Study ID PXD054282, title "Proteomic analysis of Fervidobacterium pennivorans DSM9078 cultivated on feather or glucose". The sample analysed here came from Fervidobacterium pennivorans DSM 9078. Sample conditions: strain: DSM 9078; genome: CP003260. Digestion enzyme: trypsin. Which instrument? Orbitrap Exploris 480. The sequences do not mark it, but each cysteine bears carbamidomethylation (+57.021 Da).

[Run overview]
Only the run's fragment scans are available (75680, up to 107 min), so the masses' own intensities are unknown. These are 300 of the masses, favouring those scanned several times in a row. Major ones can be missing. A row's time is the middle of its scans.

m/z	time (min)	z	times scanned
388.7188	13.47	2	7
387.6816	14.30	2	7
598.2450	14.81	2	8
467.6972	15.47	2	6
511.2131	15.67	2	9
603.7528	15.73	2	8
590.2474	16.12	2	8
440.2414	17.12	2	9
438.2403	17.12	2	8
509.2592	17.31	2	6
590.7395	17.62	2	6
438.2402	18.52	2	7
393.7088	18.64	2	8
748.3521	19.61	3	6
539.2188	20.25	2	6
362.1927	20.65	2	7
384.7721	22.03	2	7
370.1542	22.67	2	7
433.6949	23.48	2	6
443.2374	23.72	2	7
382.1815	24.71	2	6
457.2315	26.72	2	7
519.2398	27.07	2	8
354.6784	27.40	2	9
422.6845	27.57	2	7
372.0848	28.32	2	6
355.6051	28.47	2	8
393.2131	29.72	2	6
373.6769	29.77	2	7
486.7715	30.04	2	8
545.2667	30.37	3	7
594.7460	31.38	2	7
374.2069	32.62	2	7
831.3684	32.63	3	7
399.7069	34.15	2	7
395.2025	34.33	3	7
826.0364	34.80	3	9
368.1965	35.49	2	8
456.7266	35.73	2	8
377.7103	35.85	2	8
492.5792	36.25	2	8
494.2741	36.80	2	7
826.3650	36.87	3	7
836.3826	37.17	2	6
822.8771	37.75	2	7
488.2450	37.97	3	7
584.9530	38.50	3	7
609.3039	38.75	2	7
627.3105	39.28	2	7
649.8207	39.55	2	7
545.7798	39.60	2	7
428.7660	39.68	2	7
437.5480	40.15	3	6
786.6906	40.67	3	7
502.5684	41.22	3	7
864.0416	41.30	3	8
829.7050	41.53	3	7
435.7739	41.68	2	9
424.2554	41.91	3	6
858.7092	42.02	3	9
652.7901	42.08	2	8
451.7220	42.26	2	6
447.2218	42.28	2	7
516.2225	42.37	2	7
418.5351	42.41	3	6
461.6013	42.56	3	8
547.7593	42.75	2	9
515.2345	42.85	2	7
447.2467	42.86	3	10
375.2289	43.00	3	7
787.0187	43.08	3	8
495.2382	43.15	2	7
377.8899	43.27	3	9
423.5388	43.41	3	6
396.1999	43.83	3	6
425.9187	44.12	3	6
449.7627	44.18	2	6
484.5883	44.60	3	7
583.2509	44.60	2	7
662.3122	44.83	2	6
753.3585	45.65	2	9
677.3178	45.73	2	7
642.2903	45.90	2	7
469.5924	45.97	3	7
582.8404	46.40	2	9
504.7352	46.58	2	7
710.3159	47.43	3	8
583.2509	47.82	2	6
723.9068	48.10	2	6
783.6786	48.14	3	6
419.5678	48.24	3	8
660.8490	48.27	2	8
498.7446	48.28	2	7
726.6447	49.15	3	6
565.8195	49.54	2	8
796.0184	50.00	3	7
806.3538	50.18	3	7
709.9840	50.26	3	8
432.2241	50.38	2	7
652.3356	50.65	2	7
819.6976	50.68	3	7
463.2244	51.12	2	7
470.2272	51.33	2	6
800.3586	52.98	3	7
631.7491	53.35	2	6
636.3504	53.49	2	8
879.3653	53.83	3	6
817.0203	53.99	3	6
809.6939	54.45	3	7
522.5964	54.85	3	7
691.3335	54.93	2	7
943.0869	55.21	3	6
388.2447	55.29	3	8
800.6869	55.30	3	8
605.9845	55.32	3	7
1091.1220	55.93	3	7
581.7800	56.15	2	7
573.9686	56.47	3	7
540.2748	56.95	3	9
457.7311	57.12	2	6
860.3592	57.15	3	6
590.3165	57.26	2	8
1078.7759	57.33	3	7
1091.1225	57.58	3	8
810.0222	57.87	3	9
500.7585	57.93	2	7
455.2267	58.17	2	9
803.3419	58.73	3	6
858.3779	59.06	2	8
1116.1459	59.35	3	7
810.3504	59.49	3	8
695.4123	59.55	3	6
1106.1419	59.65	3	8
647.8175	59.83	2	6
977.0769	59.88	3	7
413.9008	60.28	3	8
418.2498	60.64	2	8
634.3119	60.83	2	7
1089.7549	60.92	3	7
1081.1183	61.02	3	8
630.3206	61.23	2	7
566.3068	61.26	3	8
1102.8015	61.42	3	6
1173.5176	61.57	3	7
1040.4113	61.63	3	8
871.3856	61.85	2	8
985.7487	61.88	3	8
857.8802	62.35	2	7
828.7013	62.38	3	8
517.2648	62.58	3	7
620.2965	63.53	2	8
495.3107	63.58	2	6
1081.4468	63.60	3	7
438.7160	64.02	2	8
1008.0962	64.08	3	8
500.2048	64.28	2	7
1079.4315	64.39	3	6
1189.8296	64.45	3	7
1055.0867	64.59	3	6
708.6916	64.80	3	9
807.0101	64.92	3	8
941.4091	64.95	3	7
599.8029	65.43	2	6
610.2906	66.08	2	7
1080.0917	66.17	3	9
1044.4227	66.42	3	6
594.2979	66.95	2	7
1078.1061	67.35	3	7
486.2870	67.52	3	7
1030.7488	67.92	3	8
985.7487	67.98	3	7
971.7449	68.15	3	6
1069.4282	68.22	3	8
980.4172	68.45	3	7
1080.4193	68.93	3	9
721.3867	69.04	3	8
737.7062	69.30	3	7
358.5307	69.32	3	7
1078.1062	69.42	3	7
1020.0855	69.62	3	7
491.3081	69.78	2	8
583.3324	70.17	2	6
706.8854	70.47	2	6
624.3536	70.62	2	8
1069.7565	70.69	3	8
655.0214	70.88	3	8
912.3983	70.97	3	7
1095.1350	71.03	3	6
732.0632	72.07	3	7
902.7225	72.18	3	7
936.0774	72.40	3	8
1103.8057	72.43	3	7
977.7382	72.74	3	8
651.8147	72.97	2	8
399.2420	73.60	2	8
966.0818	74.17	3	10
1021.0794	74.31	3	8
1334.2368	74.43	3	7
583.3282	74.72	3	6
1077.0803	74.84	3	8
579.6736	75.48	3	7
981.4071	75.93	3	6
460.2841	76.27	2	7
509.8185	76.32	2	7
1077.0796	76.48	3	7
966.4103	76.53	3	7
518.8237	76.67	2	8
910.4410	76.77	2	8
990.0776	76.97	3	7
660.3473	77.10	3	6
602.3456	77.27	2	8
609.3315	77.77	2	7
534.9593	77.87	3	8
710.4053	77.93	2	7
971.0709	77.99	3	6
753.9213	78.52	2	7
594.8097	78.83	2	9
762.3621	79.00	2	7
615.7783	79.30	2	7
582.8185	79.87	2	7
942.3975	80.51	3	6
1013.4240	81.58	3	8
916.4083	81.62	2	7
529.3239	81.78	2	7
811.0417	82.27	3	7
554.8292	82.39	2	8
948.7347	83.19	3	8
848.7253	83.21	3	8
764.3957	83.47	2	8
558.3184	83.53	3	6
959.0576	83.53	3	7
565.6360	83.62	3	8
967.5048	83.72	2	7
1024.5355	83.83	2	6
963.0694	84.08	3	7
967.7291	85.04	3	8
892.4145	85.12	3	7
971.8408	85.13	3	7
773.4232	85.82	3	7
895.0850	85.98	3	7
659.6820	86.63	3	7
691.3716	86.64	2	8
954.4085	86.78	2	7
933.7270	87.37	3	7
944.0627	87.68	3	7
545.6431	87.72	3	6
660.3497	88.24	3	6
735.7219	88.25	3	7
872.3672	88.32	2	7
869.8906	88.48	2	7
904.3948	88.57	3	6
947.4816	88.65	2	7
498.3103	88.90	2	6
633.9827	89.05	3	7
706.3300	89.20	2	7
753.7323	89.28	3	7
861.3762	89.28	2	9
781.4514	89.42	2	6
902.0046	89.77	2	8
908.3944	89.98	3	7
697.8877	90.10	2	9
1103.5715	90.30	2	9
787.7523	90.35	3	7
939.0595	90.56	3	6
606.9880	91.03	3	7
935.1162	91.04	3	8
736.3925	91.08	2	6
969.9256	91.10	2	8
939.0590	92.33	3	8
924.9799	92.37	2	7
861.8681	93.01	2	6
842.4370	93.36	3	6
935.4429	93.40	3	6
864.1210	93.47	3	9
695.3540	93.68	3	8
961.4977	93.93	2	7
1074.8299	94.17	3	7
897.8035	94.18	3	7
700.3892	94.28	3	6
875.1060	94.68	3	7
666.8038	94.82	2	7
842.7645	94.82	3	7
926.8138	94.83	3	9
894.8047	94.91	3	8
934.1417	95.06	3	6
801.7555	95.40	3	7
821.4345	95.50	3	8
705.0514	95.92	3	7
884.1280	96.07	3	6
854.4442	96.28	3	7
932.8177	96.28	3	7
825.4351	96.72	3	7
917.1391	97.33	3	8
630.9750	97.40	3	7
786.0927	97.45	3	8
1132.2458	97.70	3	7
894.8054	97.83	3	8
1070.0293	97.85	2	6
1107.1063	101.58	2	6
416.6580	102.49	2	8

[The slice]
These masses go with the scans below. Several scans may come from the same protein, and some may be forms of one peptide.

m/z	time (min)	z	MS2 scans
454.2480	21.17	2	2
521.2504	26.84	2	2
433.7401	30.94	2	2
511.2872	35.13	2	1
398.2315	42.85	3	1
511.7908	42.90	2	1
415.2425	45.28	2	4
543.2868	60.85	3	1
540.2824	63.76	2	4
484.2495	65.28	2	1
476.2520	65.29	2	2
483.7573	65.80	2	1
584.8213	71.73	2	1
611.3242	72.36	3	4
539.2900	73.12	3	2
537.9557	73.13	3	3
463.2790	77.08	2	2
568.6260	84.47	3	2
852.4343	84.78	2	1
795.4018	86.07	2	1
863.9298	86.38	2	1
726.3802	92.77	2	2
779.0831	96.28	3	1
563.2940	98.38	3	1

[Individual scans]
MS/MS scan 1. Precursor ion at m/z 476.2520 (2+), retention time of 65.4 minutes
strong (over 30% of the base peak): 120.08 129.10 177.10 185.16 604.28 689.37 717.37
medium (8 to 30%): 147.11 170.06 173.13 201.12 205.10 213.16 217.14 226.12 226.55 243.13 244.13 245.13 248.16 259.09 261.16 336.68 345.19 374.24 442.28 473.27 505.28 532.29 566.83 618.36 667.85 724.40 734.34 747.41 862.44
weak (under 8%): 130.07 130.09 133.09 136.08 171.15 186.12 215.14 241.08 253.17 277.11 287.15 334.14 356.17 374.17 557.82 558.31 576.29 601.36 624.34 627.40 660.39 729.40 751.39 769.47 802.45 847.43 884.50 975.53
Fragment annotation: 147.11: y(1); 261.16: y(2); 374.24: y(3); 505.28: y(4); 618.36: y(5); 747.41: y(6); 205.10: b(2); 334.14: b(3); 129.10: y(1)-18; 130.09: y(1)-17; 244.13: y(2)-17; 729.40: y(6)-18; 177.10: a(2); 356.17: int. ELM-18; 374.17: int. ELM; 120.08: imm F
First choice: GFELMLNK
Match confidence: 99%
Alternative assignments: none close
Protein: Theronine dehydrogenase-like Zn-dependent dehydrogenase (Ferpe_1637, H9UDV2)

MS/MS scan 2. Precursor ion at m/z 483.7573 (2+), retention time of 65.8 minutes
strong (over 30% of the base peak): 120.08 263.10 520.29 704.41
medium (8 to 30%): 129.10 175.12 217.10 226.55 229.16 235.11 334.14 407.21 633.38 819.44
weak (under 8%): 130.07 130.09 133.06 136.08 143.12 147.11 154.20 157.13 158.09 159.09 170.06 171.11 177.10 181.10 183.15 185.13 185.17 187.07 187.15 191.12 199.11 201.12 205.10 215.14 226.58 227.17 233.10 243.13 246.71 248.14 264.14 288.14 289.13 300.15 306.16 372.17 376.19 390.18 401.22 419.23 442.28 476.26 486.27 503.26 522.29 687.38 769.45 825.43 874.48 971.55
Fragment annotation: 175.12: y(1); 306.16: y(2); 407.21: y(3); 520.29: y(4); 633.38: y(5); 704.41: y(6); 819.44: y(7); 263.10: b(2); 334.14: b(3); 158.09: y(1)-17; 289.13: y(2)-17; 390.18: y(3)-17; 687.38: y(6)-17; 401.22: y(7)-18(2+); 235.11: a(2); 157.13: int. AL-28; 185.13: int. AL; 187.07: int. DA; 187.15: int. IT-28; 205.10: int. TM-28; 215.14: int. IT; 227.17: int. LI; 233.10: int. TM; 300.15: int. DAL; 120.08: imm F
First choice: FDALITMR
Match confidence: 99%
Alternative assignments: none close
Protein: Theronine dehydrogenase-like Zn-dependent dehydrogenase (Ferpe_1637, H9UDV2)

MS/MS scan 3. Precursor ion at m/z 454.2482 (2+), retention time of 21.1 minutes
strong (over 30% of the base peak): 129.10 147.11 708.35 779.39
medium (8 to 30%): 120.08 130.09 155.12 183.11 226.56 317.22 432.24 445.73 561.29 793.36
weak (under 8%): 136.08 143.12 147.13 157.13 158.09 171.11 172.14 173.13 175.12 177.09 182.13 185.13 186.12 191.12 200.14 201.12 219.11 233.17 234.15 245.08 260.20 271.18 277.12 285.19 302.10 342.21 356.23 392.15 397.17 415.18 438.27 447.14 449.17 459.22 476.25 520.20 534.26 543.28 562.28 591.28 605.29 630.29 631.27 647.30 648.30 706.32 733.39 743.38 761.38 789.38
Fragment annotation: 147.11: y(1); 260.20: y(2); 317.22: y(3); 432.24: y(4); 561.29: y(5); 708.35: y(6); 779.39: y(7); 200.14: b(2); 476.25: b(4); 591.28: b(5); 648.30: b(6); 761.38: b(7); 129.10: y(1)-18; 130.09: y(1)-17; 543.28: y(5)-18; 182.13: b(2)-18; 183.11: b(2)-17; 459.22: b(4)-17; 630.29: b(6)-18; 631.27: b(6)-17; 743.38: b(7)-18; 172.14: a(2); 733.39: a(7); 445.73: precursor-17(2+); 143.12: int. GL-28; 171.11: int. GL; 191.12: int. AF-28; 219.11: int. AF; 245.08: int. ED; 277.12: int. FE; 302.10: int. EDG; 392.15: int. FED; 415.18: int. EDGL; 449.17: int. FEDG; 120.08: imm F
First choice: KAFEDGLK
Match confidence: 99%
Alternative assignments: none close
Protein: Theronine dehydrogenase-like Zn-dependent dehydrogenase (Ferpe_1637, H9UDV2)

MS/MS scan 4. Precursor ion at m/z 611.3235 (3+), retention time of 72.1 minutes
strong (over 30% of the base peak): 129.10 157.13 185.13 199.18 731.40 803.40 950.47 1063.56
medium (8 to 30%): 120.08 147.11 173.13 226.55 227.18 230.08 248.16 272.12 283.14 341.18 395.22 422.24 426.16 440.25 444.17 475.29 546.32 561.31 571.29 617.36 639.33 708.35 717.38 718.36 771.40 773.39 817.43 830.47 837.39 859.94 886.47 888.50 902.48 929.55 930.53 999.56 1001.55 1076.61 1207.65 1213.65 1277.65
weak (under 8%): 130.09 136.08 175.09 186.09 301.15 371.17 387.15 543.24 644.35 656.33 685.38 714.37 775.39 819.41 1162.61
Fragment annotation: 147.11: y(1); 561.31: y(5); 708.35: y(6); 837.39: y(7); 950.47: y(8); 1063.56: y(9); 1162.61: y(10); 1277.65: y(11); 639.33: y(11)(2+); 717.38: y(13)(2+); 803.40: y(15)(2+); 859.94: y(16)(2+); 227.18: b(2); 129.10: y(1)-18; 130.09: y(1)-17; 644.35: y(6)-64; 773.39: y(7)-64; 886.47: y(8)-64; 999.56: y(9)-64; 1213.65: y(11)-64; 685.38: y(13)-64(2+); 771.40: y(15)-64(2+); 199.18: a(2); 230.08: int. GDG; 272.12: int. DGV; 387.15: int. DGVD
First choice: LLGDGVDVLLEM[Oxidation]SGNRK
Match confidence: 99%
Alternative assignments: none close
Protein: Theronine dehydrogenase-like Zn-dependent dehydrogenase (Ferpe_1637, H9UDV2)
Likely co-fragmented peptide: IAPDKVMFVVNAANITK (3+, m/z 611.01): 185.13: b(2); 248.16: y(2); 475.29: y(4); 546.32: y(5); 617.36: y(6); 731.40: y(7); 830.47: y(8); 902.48: b(8); 1001.55: b(9); 1076.61: y(10); 1207.65: y(11)

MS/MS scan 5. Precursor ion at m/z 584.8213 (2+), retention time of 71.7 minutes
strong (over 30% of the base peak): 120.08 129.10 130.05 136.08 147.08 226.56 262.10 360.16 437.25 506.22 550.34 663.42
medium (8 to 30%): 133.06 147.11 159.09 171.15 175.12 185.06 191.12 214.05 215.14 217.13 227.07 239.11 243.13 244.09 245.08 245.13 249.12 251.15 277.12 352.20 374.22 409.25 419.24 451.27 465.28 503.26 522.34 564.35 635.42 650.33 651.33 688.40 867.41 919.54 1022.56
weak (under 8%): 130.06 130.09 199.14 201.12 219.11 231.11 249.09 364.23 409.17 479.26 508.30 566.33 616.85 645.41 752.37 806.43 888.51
Fragment annotation: 147.08: y(1); 262.10: y(2); 409.17: y(3); 506.22: y(4); 199.14: b(2); 437.25: b(4); 550.34: b(5); 663.42: b(6); 1022.56: b(9); 130.05: y(1)-17; 244.09: y(2)-18; 245.08: y(2)-17; 419.24: b(4)-18; 645.41: b(6)-18; 171.15: a(2); 409.25: a(4); 522.34: a(5); 635.42: a(6); 201.12: int. VT; 217.13: int. PF-28; 239.11: int. TH; 245.13: int. PF; 251.15: int. HI; 352.20: int. THI; 360.16: int. PFD; 364.23: int. HIL; 451.27: int. VTHI; 465.28: int. THIL; 120.08: imm F
First choice: VVTHILPFDQ
Match confidence: 99%
Alternative assignments: none close
Protein: Theronine dehydrogenase-like Zn-dependent dehydrogenase (Ferpe_1637, H9UDV2)

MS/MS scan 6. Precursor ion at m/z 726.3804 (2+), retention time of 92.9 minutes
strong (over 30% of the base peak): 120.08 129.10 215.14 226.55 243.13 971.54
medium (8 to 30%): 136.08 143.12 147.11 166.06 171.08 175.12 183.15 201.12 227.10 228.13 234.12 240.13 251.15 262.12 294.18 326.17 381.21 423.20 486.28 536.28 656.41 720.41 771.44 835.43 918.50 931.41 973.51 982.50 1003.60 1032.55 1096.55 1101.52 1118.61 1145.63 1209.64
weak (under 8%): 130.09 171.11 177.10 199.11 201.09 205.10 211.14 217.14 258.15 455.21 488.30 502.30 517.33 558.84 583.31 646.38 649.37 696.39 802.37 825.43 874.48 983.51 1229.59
Fragment annotation: 175.12: y(1); 423.20: y(3); 536.28: y(4); 649.37: y(5); 720.41: y(6); 835.43: y(7); 982.50: y(8); 1096.55: y(9); 1209.64: y(10); 243.13: b(2); 656.41: y(6)-64; 771.44: y(7)-64; 918.50: y(8)-64; 1032.55: y(9)-64; 1145.63: y(10)-64; 215.14: a(2); 120.08: imm F
First choice: IEINFDALITM[Oxidation]R
Match confidence: 99%
Alternative assignments: none close
Protein: Theronine dehydrogenase-like Zn-dependent dehydrogenase (Ferpe_1637, H9UDV2)

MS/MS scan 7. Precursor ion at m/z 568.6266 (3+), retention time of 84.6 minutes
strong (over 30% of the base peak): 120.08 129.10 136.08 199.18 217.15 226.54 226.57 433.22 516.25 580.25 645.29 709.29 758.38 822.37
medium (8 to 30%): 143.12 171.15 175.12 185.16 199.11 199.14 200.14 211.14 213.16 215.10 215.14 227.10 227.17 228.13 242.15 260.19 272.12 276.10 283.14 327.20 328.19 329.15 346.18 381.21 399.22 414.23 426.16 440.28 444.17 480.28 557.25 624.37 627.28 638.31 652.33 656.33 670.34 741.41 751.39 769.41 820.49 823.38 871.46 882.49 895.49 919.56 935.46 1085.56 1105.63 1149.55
Compared with scan 4, the neutral mass is about 128.09 Da lighter. Recurring here: scan 4's b(2). Shifted by that mass: that scan's y(5) to 433.22 (y(4) here), y(6) to 580.25 (y(5) here), y(7) to 709.29 (y(6) here), y(8) to 822.37 (y(7) here), y(9) to 935.46 (y(8) here).
Fragment annotation: 175.12: y(1); 346.18: y(3); 433.22: y(4); 580.25: y(5); 709.29: y(6); 822.37: y(7); 935.46: y(8); 1149.55: y(10); 227.17: b(2); 399.22: b(4); 670.34: b(7); 769.41: b(8); 882.49: b(9); 516.25: y(5)-64; 645.29: y(6)-64; 758.38: y(7)-64; 871.46: y(8)-64; 1085.56: y(10)-64; 381.21: b(4)-18; 652.33: b(7)-18; 751.39: b(8)-18; 199.18: a(2); 741.41: a(8); 272.12: int. DGV; 328.19: int. DVL; 329.15: int. GDGV
First choice: LLGDGVDVLLEM[Oxidation]SGNR
Match confidence: 99%
Alternative assignments: none close
Protein: Theronine dehydrogenase-like Zn-dependent dehydrogenase (Ferpe_1637, H9UDV2)

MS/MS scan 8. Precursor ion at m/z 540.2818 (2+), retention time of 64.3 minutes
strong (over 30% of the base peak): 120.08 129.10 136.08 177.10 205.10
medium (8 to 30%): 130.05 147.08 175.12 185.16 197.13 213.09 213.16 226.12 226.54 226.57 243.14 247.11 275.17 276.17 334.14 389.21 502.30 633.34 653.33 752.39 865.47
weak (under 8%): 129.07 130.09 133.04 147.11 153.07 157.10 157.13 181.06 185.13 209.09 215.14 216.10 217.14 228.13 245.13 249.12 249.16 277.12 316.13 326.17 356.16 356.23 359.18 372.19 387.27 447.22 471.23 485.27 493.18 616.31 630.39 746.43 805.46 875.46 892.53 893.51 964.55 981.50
Against scan 1, the neutral mass is about 128.06 Da heavier. The peaks in common include scan 1's b(2) and b(3). Shifted by that mass: scan 1's y(1) to 275.17 (y(2) here), y(2) to 389.21 (y(3) here), y(3) to 502.30 (y(4) here), y(4) to 633.34 (y(5) here), y(5) to 746.43 (y(6) here).
Fragment annotation: 147.08: y(1); 275.17: y(2); 389.21: y(3); 502.30: y(4); 633.34: y(5); 746.43: y(6); 875.46: y(7); 205.10: b(2); 334.14: b(3); 447.22: b(4); 129.07: y(1)-18; 130.05: y(1)-17; 372.19: y(3)-17; 485.27: y(4)-17; 616.31: y(5)-17; 316.13: b(3)-18; 177.10: a(2); 356.23: int. LNK; 359.18: int. MLN; 120.08: imm F
First choice: GFELMLNKQ
Match confidence: 99%
Alternative assignments: none close
Protein: Theronine dehydrogenase-like Zn-dependent dehydrogenase (Ferpe_1637, H9UDV2)

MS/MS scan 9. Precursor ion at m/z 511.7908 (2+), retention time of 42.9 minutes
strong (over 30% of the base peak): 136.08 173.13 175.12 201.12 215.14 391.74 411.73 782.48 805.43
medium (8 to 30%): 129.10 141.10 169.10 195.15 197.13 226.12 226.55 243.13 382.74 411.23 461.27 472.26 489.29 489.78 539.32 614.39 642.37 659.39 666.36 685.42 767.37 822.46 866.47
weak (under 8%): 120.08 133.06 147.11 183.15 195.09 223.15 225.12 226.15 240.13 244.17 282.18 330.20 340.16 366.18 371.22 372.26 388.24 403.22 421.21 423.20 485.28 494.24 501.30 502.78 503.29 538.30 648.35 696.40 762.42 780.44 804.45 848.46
Fragment annotation: 175.12: y(1); 388.24: y(3); 489.29: y(4); 659.39: y(6); 330.20: y(6)(2+); 822.46: y(7); 411.73: y(7)(2+); 461.27: y(8)(2+); 201.12: b(2); 421.21: b(4); 848.46: b(8); 371.22: y(3)-17; 472.26: y(4)-17; 642.37: y(6)-17; 804.45: y(7)-18; 805.43: y(7)-17; 403.22: y(7)-17(2+); 173.13: a(2); 502.78: precursor-18(2+); 197.13: int. IT-18; 215.14: int. IT; 136.08: imm Y
First choice: TVYGITGRR
Match confidence: 99%
Alternative assignments: none close
Protein: Theronine dehydrogenase-like Zn-dependent dehydrogenase (Ferpe_1637, H9UDV2)

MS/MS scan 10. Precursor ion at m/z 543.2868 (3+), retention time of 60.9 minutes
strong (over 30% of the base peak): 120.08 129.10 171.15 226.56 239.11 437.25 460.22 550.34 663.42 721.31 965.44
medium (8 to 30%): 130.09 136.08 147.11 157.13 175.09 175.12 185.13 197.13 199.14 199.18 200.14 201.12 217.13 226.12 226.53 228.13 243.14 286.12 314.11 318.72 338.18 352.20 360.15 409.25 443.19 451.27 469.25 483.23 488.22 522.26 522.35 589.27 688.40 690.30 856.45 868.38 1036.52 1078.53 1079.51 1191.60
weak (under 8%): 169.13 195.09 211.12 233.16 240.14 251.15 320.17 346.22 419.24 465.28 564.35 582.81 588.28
Compared with scan 5, the neutral mass is about 459.21 Da heavier. Shared peaks include that scan's b(2), b(4), b(5) and b(6). Moved by the same mass: that scan's y(2) to 721.31 (y(5) here), y(3) to 868.38 (y(6) here), y(4) to 965.44 (y(7) here).
Fragment annotation: 147.11: y(1); 721.31: y(5); 868.38: y(6); 965.44: y(7); 483.23: y(7)(2+); 1078.53: y(8); 1191.60: y(9); 199.14: b(2); 437.25: b(4); 550.34: b(5); 663.42: b(6); 129.10: y(1)-18; 130.09: y(1)-17; 460.22: y(3)-18; 588.28: y(4)-18; 589.27: y(4)-17; 419.24: b(4)-18; 171.15: a(2); 409.25: a(4); 201.12: int. VT; 211.12: int. TH-28; 239.11: int. TH; 251.15: int. HI; 338.18: int. VTH; 352.20: int. THI; 360.15: int. PFD; 451.27: int. VTHI; 465.28: int. THIL; 120.08: imm F
First choice: VVTHILPFDQW[Oxidation]EK
Match confidence: 70%
Alternative assignments: none close
Protein: Theronine dehydrogenase-like Zn-dependent dehydrogenase (Ferpe_1637, H9UDV2), if the peptide is right

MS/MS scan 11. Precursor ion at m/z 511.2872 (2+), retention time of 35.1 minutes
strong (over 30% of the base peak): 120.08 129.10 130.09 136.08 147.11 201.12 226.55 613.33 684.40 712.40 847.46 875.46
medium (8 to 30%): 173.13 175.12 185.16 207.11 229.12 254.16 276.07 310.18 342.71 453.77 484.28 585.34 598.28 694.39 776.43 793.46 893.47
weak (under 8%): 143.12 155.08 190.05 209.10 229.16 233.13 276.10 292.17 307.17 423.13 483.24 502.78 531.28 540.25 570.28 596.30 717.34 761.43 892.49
Fragment annotation: 147.11: y(1); 310.18: y(2); 694.39: y(5); 793.46: y(6); 453.77: y(7)(2+); 229.12: b(2); 613.33: b(5); 307.17: b(5)(2+); 712.40: b(6); 875.46: b(7); 129.10: y(1)-18; 130.09: y(1)-17; 292.17: y(2)-18; 776.43: y(6)-17; 596.30: b(5)-17; 201.12: a(2); 585.34: a(5); 684.40: a(6); 847.46: a(7); 136.08: imm Y
First choice: DLVREVYK
Match confidence: 99%
Alternative assignments: none close
Protein: Theronine dehydrogenase-like Zn-dependent dehydrogenase (Ferpe_1637, H9UDV2)

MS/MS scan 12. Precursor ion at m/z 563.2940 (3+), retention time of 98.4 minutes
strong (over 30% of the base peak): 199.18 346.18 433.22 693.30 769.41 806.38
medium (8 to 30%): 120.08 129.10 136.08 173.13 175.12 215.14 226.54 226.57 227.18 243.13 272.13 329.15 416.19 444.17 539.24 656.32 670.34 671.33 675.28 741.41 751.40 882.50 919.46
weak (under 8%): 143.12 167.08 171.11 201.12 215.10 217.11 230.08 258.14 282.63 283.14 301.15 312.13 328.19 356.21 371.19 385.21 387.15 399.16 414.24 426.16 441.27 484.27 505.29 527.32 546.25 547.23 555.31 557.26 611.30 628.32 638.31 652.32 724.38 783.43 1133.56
Against scan 7, the neutral mass is about 16.00 Da lighter. Shared peaks include scan 7's b(2), b(7), b(8), b(9), y(1), y(3) and y(4). Moved by the same mass: scan 7's y(6) to 693.30, y(7) to 806.38, y(8) to 919.46, y(10) to 1133.56.
Fragment annotation: 175.12: y(1); 346.18: y(3); 433.22: y(4); 217.11: y(4)(2+); 282.63: y(5)(2+); 693.30: y(6); 806.38: y(7); 919.46: y(8); 1133.56: y(10); 227.18: b(2); 555.31: b(6); 670.34: b(7); 769.41: b(8); 882.50: b(9); 416.19: y(4)-17; 546.25: y(5)-18; 547.23: y(5)-17; 675.28: y(6)-18; 652.32: b(7)-18; 751.40: b(8)-18; 199.18: a(2); 527.32: a(6); 741.41: a(8); 143.12: int. LG-28; 171.11: int. LG; 215.10: int. VD; 215.14: int. LE-28; 230.08: int. GDG; 243.13: int. LE; 328.19: int. DVL; 356.21: int. LLE; 371.19: int. GVDV; 387.15: int. DGVD; 441.27: int. DVLL
First choice: LLGDGVDVLLEMSGNR
Match confidence: 99%
Alternative assignments: none close
Protein: Theronine dehydrogenase-like Zn-dependent dehydrogenase (Ferpe_1637, H9UDV2)

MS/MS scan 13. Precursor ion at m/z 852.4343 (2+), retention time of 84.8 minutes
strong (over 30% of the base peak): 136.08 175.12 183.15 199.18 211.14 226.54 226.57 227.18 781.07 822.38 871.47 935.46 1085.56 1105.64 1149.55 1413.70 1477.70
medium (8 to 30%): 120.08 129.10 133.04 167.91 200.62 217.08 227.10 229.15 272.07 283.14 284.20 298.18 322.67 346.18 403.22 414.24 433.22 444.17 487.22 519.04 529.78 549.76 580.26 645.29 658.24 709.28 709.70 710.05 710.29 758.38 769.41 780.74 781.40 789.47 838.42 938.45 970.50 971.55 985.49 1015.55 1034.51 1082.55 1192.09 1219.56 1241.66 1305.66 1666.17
The same neutral mass as scan 7, at another charge and at about the same time. The peaks in common include scan 7's b(8), y(1), y(3), y(4), y(5), y(7), y(8) and y(10).
Fragment annotation: 175.12: y(1); 346.18: y(3); 433.22: y(4); 580.26: y(5); 822.38: y(7); 935.46: y(8); 1034.51: y(9); 1149.55: y(10); 1305.66: y(12); 1477.70: y(14); 227.18: b(2); 284.20: b(3); 769.41: b(8); 758.38: y(7)-64; 871.47: y(8)-64; 1085.56: y(10)-64; 1413.70: y(14)-64; 199.18: a(2)
First choice: LLGDGVDVLLEM[Oxidation]SGNR
Match confidence: 99%
Alternative assignments: none close
Protein: Theronine dehydrogenase-like Zn-dependent dehydrogenase (Ferpe_1637, H9UDV2)

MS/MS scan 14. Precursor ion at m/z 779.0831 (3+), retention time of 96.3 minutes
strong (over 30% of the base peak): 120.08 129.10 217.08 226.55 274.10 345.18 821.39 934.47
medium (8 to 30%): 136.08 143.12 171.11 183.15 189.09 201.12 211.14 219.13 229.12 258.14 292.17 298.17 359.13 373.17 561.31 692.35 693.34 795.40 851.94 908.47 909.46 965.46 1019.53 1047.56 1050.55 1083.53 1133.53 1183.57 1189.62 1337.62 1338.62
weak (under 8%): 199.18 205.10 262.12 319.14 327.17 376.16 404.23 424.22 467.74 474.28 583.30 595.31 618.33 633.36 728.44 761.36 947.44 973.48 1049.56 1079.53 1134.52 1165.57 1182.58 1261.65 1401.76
Fragment annotation: 474.28: y(4); 561.31: y(5); 692.35: y(6); 821.39: y(7); 934.47: y(8); 467.74: y(8)(2+); 1047.56: y(9); 1261.65: y(11); 795.40: y(15)(2+); 851.94: y(16)(2+); 908.47: y(17)(2+); 229.12: b(2); 633.36: b(5); 1189.62: b(11); 595.31: b(11)(2+); 1401.76: b(13); 129.10: y(1)-18; 728.44: b(6)-18; 201.12: a(2); 136.08: imm Y
First choice: EVYKLLGDGVDVLLEMSGNRK
Match confidence: 99%
Alternative assignments: none close
Protein: Theronine dehydrogenase-like Zn-dependent dehydrogenase (Ferpe_1637, H9UDV2)

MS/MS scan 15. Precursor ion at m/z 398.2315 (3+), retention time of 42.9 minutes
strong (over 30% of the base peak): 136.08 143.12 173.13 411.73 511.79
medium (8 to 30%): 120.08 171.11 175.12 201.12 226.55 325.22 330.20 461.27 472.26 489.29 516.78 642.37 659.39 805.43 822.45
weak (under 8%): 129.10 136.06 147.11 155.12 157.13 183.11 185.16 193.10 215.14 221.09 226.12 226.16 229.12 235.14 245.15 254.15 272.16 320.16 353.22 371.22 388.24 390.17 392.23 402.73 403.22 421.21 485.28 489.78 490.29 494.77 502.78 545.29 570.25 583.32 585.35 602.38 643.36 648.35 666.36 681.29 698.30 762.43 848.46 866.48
Compared with scan 9, the neutral mass is about 170.11 Da heavier. The peaks in common include that scan's y(1), y(3), y(4), y(6), y(6)(2+), y(7), y(7)(2+) and y(8)(2+).
Fragment annotation: 175.12: y(1); 388.24: y(3); 489.29: y(4); 245.15: y(4)(2+); 602.38: y(5); 659.39: y(6); 330.20: y(6)(2+); 822.45: y(7); 411.73: y(7)(2+); 461.27: y(8)(2+); 511.79: y(9)(2+); 171.11: b(2); 272.16: b(3); 371.22: y(3)-17; 472.26: y(4)-17; 585.35: y(5)-17; 642.37: y(6)-17; 402.73: y(7)-18(2+); 403.22: y(7)-17(2+); 502.78: y(9)-18(2+); 254.15: b(3)-18; 353.22: b(4)-18; 143.12: a(2); 392.23: precursor-18(3+); 173.13: int. TV-28; 183.11: int. TV-18; 193.10: int. YG-28; 201.12: int. TV; 215.14: int. LT; 221.09: int. YG; 320.16: int. VYG; 421.21: int. TVYG; 136.08: imm Y
First choice: GLTVYGITGRR
Match confidence: 99%
Alternative assignments: none close
Protein: Theronine dehydrogenase-like Zn-dependent dehydrogenase (Ferpe_1637, H9UDV2)

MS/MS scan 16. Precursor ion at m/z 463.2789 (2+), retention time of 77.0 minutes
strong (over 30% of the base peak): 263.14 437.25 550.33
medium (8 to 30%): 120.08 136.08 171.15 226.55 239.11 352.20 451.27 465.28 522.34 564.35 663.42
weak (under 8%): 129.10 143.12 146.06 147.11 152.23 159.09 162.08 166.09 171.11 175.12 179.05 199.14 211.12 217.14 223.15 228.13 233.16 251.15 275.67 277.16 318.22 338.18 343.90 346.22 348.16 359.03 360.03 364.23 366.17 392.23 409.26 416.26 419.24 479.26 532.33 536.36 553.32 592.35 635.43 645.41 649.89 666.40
Compared with scan 5, the neutral mass is about 243.08 Da lighter. Recurring here: that scan's b(2), b(4), b(5) and b(6). Moved by the same mass: scan 5's y(3) to 166.09 (y(1) here), y(4) to 263.14 (y(2) here).
Fragment annotation: 166.09: y(1); 263.14: y(2); 199.14: b(2); 437.25: b(4); 550.33: b(5); 275.67: b(5)(2+); 663.42: b(6); 419.24: b(4)-18; 532.33: b(5)-18; 645.41: b(6)-18; 171.15: a(2); 409.26: a(4); 522.34: a(5); 211.12: int. TH-28; 223.15: int. HI-28; 239.11: int. TH; 251.15: int. HI; 338.18: int. VTH; 352.20: int. THI; 364.23: int. HIL; 451.27: int. VTHI; 465.28: int. THIL; 120.08: imm F
First choice: VVTHILPF
Match confidence: 95%
Alternative assignments: none close
Protein: Theronine dehydrogenase-like Zn-dependent dehydrogenase (Ferpe_1637, H9UDV2)

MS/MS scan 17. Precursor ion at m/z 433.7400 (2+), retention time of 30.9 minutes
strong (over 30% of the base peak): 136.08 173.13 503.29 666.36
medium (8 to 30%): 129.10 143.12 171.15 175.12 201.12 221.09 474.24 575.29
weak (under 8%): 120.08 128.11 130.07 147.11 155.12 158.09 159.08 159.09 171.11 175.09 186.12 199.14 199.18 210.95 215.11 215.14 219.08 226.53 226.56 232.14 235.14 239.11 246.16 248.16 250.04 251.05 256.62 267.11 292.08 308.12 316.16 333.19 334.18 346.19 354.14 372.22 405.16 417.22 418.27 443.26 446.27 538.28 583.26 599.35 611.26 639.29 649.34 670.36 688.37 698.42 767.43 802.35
Compared with scan 9, the neutral mass is about 156.10 Da lighter. Shared peaks include that scan's b(2) and y(1). Shifted by that mass: that scan's y(3) to 232.14 (y(2) here), y(4) to 333.19 (y(3) here), y(6) to 503.29 (y(5) here), y(7) to 666.36 (y(6) here).
Fragment annotation: 175.12: y(1); 232.14: y(2); 333.19: y(3); 446.27: y(4); 503.29: y(5); 666.36: y(6); 201.12: b(2); 158.09: y(1)-17; 215.11: y(2)-17; 316.16: y(3)-17; 649.34: y(6)-17; 173.13: a(2); 143.12: int. GI-28; 159.08: int. TG; 171.11: int. GI; 215.14: int. IT; 221.09: int. YG; 136.08: imm Y
First choice: TVYGITGR
Match confidence: 99%
Alternative assignments: none close
Protein: Theronine dehydrogenase-like Zn-dependent dehydrogenase (Ferpe_1637, H9UDV2)

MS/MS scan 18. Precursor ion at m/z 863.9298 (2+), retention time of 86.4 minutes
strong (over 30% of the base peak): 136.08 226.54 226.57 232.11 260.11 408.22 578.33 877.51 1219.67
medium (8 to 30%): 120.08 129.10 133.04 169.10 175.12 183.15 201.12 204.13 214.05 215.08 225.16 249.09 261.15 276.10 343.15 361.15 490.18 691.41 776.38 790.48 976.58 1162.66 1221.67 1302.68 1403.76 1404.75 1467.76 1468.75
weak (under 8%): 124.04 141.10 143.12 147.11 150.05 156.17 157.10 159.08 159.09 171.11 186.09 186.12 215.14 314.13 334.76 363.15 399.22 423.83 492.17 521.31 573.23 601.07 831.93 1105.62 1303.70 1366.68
Fragment annotation: 147.11: y(1); 204.13: y(2); 261.15: y(3); 408.22: y(4); 521.31: y(5); 578.33: y(6); 691.41: y(7); 790.48: y(8); 877.51: y(9); 976.58: y(10); 1105.62: y(11); 1162.66: y(12); 1219.67: y(13); 1467.76: y(15); 260.11: b(2); 361.15: b(3); 129.10: y(1)-18; 186.12: y(2)-18; 1403.76: y(15)-64; 343.15: b(3)-18; 490.18: b(4)-18; 133.04: a(1); 232.11: a(2); 831.93: precursor-64(2+); 143.12: int. LG-28; 171.11: int. LG; 201.12: int. VT; 249.09: int. TM[Oxidation]; 120.08: imm F; 1404.75: y(15)-64 13C
First choice: CVTM[Oxidation]GGEVSVLGIFGGK
Match confidence: 99%
Alternative assignments: none close
Protein: Theronine dehydrogenase-like Zn-dependent dehydrogenase (Ferpe_1637, H9UDV2)

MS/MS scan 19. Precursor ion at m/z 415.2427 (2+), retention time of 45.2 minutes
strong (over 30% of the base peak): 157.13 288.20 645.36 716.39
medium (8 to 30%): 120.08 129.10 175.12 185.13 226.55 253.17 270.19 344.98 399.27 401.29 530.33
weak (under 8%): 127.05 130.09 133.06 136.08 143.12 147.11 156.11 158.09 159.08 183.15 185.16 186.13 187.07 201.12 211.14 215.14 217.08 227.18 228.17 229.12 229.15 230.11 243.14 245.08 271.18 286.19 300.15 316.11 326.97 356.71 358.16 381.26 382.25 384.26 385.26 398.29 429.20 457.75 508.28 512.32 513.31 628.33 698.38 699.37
Fragment annotation: 175.12: y(1); 288.20: y(2); 401.29: y(3); 530.33: y(4); 645.36: y(5); 716.39: y(6); 185.13: b(2); 300.15: b(3); 429.20: b(4); 158.09: y(1)-17; 270.19: y(2)-18; 271.18: y(2)-17; 384.26: y(3)-17; 512.32: y(4)-18; 628.33: y(5)-17; 698.38: y(6)-18; 699.37: y(6)-17; 157.13: a(2); 159.08: int. AD-28; 187.07: int. AD; 215.14: int. EL-28; 217.08: int. DE-28; 227.18: int. LL; 243.14: int. EL; 245.08: int. DE; 316.11: int. ADE; 358.16: int. DEL
First choice: IADELLR
Match confidence: 50%
Alternative assignments: IADEILR - 50%
Protein: Theronine dehydrogenase-like Zn-dependent dehydrogenase (Ferpe_1637, H9UDV2)

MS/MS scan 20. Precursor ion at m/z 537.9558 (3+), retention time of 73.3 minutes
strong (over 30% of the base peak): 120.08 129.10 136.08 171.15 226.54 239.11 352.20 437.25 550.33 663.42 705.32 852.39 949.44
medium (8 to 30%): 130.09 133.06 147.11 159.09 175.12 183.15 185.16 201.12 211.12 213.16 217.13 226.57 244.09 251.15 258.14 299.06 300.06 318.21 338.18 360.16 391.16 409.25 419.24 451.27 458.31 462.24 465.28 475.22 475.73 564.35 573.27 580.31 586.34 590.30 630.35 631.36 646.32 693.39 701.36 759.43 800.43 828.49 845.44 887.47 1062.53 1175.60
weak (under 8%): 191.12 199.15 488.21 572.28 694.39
Relative to scan 5, the neutral mass is about 443.22 Da heavier. The peaks in common include scan 5's b(2), b(4), b(5) and b(6). Shifted by that mass: that scan's y(1) to 590.30 (y(4) here), y(2) to 705.32 (y(5) here), y(3) to 852.39 (y(6) here), y(4) to 949.44 (y(7) here).
Fragment annotation: 147.11: y(1); 462.24: y(3); 590.30: y(4); 705.32: y(5); 852.39: y(6); 949.44: y(7); 475.22: y(7)(2+); 1062.53: y(8); 1175.60: y(9); 199.15: b(2); 437.25: b(4); 550.33: b(5); 663.42: b(6); 129.10: y(1)-18; 130.09: y(1)-17; 258.14: y(2)-18; 572.28: y(4)-18; 573.27: y(4)-17; 419.24: b(4)-18; 171.15: a(2); 409.25: a(4); 201.12: int. VT; 211.12: int. TH-28; 239.11: int. TH; 244.09: int. DQ; 251.15: int. HI; 338.18: int. VTH; 352.20: int. THI; 360.16: int. PFD; 391.16: int. FDQ; 451.27: int. VTHI; 465.28: int. THIL; 488.21: int. PFDQ; 120.08: imm F; 159.09: imm W
First choice: VVTHILPFDQWEK
Match confidence: 99%
Alternative assignments: none close
Protein: Theronine dehydrogenase-like Zn-dependent dehydrogenase (Ferpe_1637, H9UDV2)

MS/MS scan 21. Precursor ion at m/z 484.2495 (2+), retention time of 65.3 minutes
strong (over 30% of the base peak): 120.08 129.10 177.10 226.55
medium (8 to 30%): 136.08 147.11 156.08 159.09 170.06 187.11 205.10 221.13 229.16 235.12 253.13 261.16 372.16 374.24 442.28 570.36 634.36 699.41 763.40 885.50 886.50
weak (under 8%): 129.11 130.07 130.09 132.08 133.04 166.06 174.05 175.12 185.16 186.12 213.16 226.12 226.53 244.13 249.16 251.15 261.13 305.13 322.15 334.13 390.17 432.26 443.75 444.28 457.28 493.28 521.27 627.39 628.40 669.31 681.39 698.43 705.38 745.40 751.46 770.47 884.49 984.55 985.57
Against scan 1, the neutral mass is about 16.00 Da heavier. The peaks in common include scan 1's b(2), y(1), y(2) and y(3). Shifted by that mass: that scan's y(4) to 521.27, y(5) to 634.36, y(6) to 763.40.
Fragment annotation: 147.11: y(1); 261.16: y(2); 374.24: y(3); 521.27: y(4); 634.36: y(5); 763.40: y(6); 205.10: b(2); 129.10: y(1)-18; 130.09: y(1)-17; 244.13: y(2)-17; 457.28: y(4)-64; 570.36: y(5)-64; 745.40: y(6)-18; 177.10: a(2); 372.16: int. ELM[Oxidation]-18; 390.17: int. ELM[Oxidation]; 120.08: imm F
First choice: GFELM[Oxidation]LNK
Match confidence: 99%
Alternative assignments: none close
Protein: Theronine dehydrogenase-like Zn-dependent dehydrogenase (Ferpe_1637, H9UDV2)

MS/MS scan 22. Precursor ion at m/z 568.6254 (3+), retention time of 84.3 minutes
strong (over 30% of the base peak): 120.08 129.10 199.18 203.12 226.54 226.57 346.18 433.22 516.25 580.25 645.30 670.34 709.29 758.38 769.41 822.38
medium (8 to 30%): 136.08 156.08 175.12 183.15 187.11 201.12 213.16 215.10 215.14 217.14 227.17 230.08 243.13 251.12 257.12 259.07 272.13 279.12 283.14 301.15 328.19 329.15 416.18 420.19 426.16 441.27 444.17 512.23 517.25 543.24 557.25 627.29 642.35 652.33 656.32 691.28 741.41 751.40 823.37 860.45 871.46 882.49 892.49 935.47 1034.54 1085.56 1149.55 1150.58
Same neutral mass as scan 13, in a different charge state and at about the same time. The peaks in common include scan 13's b(8), y(1), y(3), y(4), y(5), y(7), y(8) and y(10).
Fragment annotation: 175.12: y(1); 346.18: y(3); 433.22: y(4); 580.25: y(5); 709.29: y(6); 822.38: y(7); 935.47: y(8); 1034.54: y(9); 1149.55: y(10); 227.17: b(2); 670.34: b(7); 769.41: b(8); 882.49: b(9); 416.18: y(4)-17; 516.25: y(5)-64; 645.30: y(6)-64; 691.28: y(6)-18; 758.38: y(7)-64; 871.46: y(8)-64; 1085.56: y(10)-64; 652.33: b(7)-18; 751.40: b(8)-18; 199.18: a(2); 741.41: a(8); 230.08: int. GDG; 272.13: int. DGV; 328.19: int. DVL; 329.15: int. GDGV
First choice: LLGDGVDVLLEM[Oxidation]SGNR
Match confidence: 99%
Alternative assignments: none close
Protein: Theronine dehydrogenase-like Zn-dependent dehydrogenase (Ferpe_1637, H9UDV2)

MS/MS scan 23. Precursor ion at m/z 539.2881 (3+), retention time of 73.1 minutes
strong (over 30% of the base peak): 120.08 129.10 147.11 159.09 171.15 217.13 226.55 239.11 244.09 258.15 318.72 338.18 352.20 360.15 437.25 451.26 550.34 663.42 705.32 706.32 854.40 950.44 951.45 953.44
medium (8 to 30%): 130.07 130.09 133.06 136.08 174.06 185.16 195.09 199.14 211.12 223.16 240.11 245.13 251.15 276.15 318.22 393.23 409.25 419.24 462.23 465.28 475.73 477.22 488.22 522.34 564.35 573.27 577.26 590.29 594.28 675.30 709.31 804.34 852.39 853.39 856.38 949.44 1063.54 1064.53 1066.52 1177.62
Fragment annotation: 147.11: y(1); 276.15: y(2); 594.28: y(4); 709.31: y(5); 856.38: y(6); 953.44: y(7); 477.22: y(7)(2+); 1066.52: y(8); 199.14: b(2); 437.25: b(4); 550.34: b(5); 663.42: b(6); 129.10: y(1)-18; 130.09: y(1)-17; 258.15: y(2)-18; 577.26: y(4)-17; 419.24: b(4)-18; 171.15: a(2); 409.25: a(4); 522.34: a(5); 338.18: int. VTH; 352.20: int. THI; 360.15: int. PFD; 451.26: int. VTHI; 465.28: int. THIL; 488.22: int. PFDQ; 120.08: imm F; 159.09: imm W
First choice: VVTHILPFDQW[Trp->Kynurenin]EK
Match confidence: 30%
Alternative assignments: none close
Protein: Theronine dehydrogenase-like Zn-dependent dehydrogenase (Ferpe_1637, H9UDV2), if the peptide is right

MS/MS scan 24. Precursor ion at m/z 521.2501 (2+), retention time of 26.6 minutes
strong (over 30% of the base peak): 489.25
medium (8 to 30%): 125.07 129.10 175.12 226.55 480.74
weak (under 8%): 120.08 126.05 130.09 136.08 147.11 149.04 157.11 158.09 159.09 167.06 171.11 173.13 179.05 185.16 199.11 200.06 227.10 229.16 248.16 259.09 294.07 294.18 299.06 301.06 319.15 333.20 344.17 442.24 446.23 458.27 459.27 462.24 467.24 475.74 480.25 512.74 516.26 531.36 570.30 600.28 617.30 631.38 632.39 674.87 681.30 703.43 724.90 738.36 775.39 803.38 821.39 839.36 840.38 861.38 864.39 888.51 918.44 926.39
Fragment annotation: 175.12: y(1); 462.24: y(3); 738.36: y(5); 681.30: b(5); 157.11: y(1)-18; 158.09: y(1)-17; 344.17: y(2)-17; 821.39: y(6)-64; 516.26: b(4)-64; 617.30: b(5)-64; 803.38: b(6)-64; 489.25: precursor-64(2+); 512.74: precursor-17(2+); 120.08: imm F; 159.09: imm W
First choice: RM[Oxidation]FETWR
Match confidence: 90%
Alternative assignments: none close
Protein: Theronine dehydrogenase-like Zn-dependent dehydrogenase (Ferpe_1637, H9UDV2)

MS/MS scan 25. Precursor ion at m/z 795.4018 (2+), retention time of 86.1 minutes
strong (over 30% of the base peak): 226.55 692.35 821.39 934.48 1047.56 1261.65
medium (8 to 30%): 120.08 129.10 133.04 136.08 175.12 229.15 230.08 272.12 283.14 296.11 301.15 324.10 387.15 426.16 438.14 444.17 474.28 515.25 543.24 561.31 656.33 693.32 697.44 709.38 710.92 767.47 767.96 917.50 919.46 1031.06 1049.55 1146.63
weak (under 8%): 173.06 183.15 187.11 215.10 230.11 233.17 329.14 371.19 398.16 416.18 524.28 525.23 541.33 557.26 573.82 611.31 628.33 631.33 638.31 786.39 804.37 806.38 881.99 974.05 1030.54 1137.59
Relative to scan 14, this peptide measures about 745.44 Da lighter. Shared peaks include scan 14's y(4), y(5), y(6), y(7), y(8), y(9) and y(11). Moved by the same mass: scan 14's b(11) to 444.17 (b(5) here), b(13) to 656.33 (b(7) here).
Fragment annotation: 474.28: y(4); 561.31: y(5); 692.35: y(6); 821.39: y(7); 934.48: y(8); 1047.56: y(9); 524.28: y(9)(2+); 1146.63: y(10); 573.82: y(10)(2+); 1261.65: y(11); 631.33: y(11)(2+); 709.38: y(13)(2+); 173.06: b(2); 230.08: b(3); 329.14: b(4); 444.17: b(5); 543.24: b(6); 656.33: b(7); 129.10: y(1)-18; 804.37: y(7)-17; 1030.54: y(9)-17; 426.16: b(5)-18; 525.23: b(6)-18; 638.31: b(7)-18; 301.15: a(4); 416.18: a(5); 515.25: a(6); 628.33: a(7); 786.39: precursor-18(2+); 187.11: int. VD-28; 215.10: int. VD; 272.12: int. DGV; 371.19: int. GVDV; 387.15: int. DGVD
First choice: GDGVDVLLEMSGNRK
Match confidence: 99%
Alternative assignments: none close
Protein: Theronine dehydrogenase-like Zn-dependent dehydrogenase (Ferpe_1637, H9UDV2)

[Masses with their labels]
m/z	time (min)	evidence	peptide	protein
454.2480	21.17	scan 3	KAFEDGLK	Theronine dehydrogenase-like Zn-dependent dehydrogenase (H9UDV2)
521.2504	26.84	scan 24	RM[Oxidation]FETWR	Theronine dehydrogenase-like Zn-dependent dehydrogenase (H9UDV2)
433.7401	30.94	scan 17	TVYGITGR	Theronine dehydrogenase-like Zn-dependent dehydrogenase (H9UDV2)
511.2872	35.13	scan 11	DLVREVYK	Theronine dehydrogenase-like Zn-dependent dehydrogenase (H9UDV2)
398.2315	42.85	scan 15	GLTVYGITGRR	Theronine dehydrogenase-like Zn-dependent dehydrogenase (H9UDV2)
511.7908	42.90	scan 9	TVYGITGRR	Theronine dehydrogenase-like Zn-dependent dehydrogenase (H9UDV2)
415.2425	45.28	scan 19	IADELLR (I or L uncertain)	Theronine dehydrogenase-like Zn-dependent dehydrogenase (H9UDV2)
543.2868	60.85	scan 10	VVTHILPFDQW[Oxidation]EK (uncertain)	Theronine dehydrogenase-like Zn-dependent dehydrogenase (H9UDV2), if the peptide is right
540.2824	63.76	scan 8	GFELMLNKQ	Theronine dehydrogenase-like Zn-dependent dehydrogenase (H9UDV2)
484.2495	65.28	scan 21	GFELM[Oxidation]LNK	Theronine dehydrogenase-like Zn-dependent dehydrogenase (H9UDV2)
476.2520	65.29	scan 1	GFELMLNK	Theronine dehydrogenase-like Zn-dependent dehydrogenase (H9UDV2)
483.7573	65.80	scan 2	FDALITMR	Theronine dehydrogenase-like Zn-dependent dehydrogenase (H9UDV2)
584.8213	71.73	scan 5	VVTHILPFDQ	Theronine dehydrogenase-like Zn-dependent dehydrogenase (H9UDV2)
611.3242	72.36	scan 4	LLGDGVDVLLEM[Oxidation]SGNRK	Theronine dehydrogenase-like Zn-dependent dehydrogenase (H9UDV2)
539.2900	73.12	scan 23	VVTHILPFDQW[Trp->Kynurenin]EK (only a guess)	Theronine dehydrogenase-like Zn-dependent dehydrogenase (H9UDV2), if the peptide is right
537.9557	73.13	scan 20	VVTHILPFDQWEK	Theronine dehydrogenase-like Zn-dependent dehydrogenase (H9UDV2)
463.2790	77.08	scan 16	VVTHILPF	Theronine dehydrogenase-like Zn-dependent dehydrogenase (H9UDV2)
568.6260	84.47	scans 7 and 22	LLGDGVDVLLEM[Oxidation]SGNR	Theronine dehydrogenase-like Zn-dependent dehydrogenase (H9UDV2)
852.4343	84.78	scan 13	LLGDGVDVLLEM[Oxidation]SGNR	Theronine dehydrogenase-like Zn-dependent dehydrogenase (H9UDV2)
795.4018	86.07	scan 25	GDGVDVLLEMSGNRK	Theronine dehydrogenase-like Zn-dependent dehydrogenase (H9UDV2)
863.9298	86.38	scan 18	CVTM[Oxidation]GGEVSVLGIFGGK	Theronine dehydrogenase-like Zn-dependent dehydrogenase (H9UDV2)
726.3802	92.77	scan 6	IEINFDALITM[Oxidation]R	Theronine dehydrogenase-like Zn-dependent dehydrogenase (H9UDV2)
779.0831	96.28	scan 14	EVYKLLGDGVDVLLEMSGNRK	Theronine dehydrogenase-like Zn-dependent dehydrogenase (H9UDV2)
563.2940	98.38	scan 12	LLGDGVDVLLEMSGNR	Theronine dehydrogenase-like Zn-dependent dehydrogenase (H9UDV2)

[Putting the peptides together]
- Scans 1, 2, 3, 4, 5, 6, 7, 8, 9, 11, 12, 13, 14, 15, 16, 17, 18, 19, 20, 21, 22, 24 and 25: 19 peptides of Theronine dehydrogenase-like Zn-dependent dehydrogenase (Ferpe_1637, H9UDV2). These scans cover residues 231-315 and 324-345 of its 354 residues. Scans 10 and 23 may belong here too.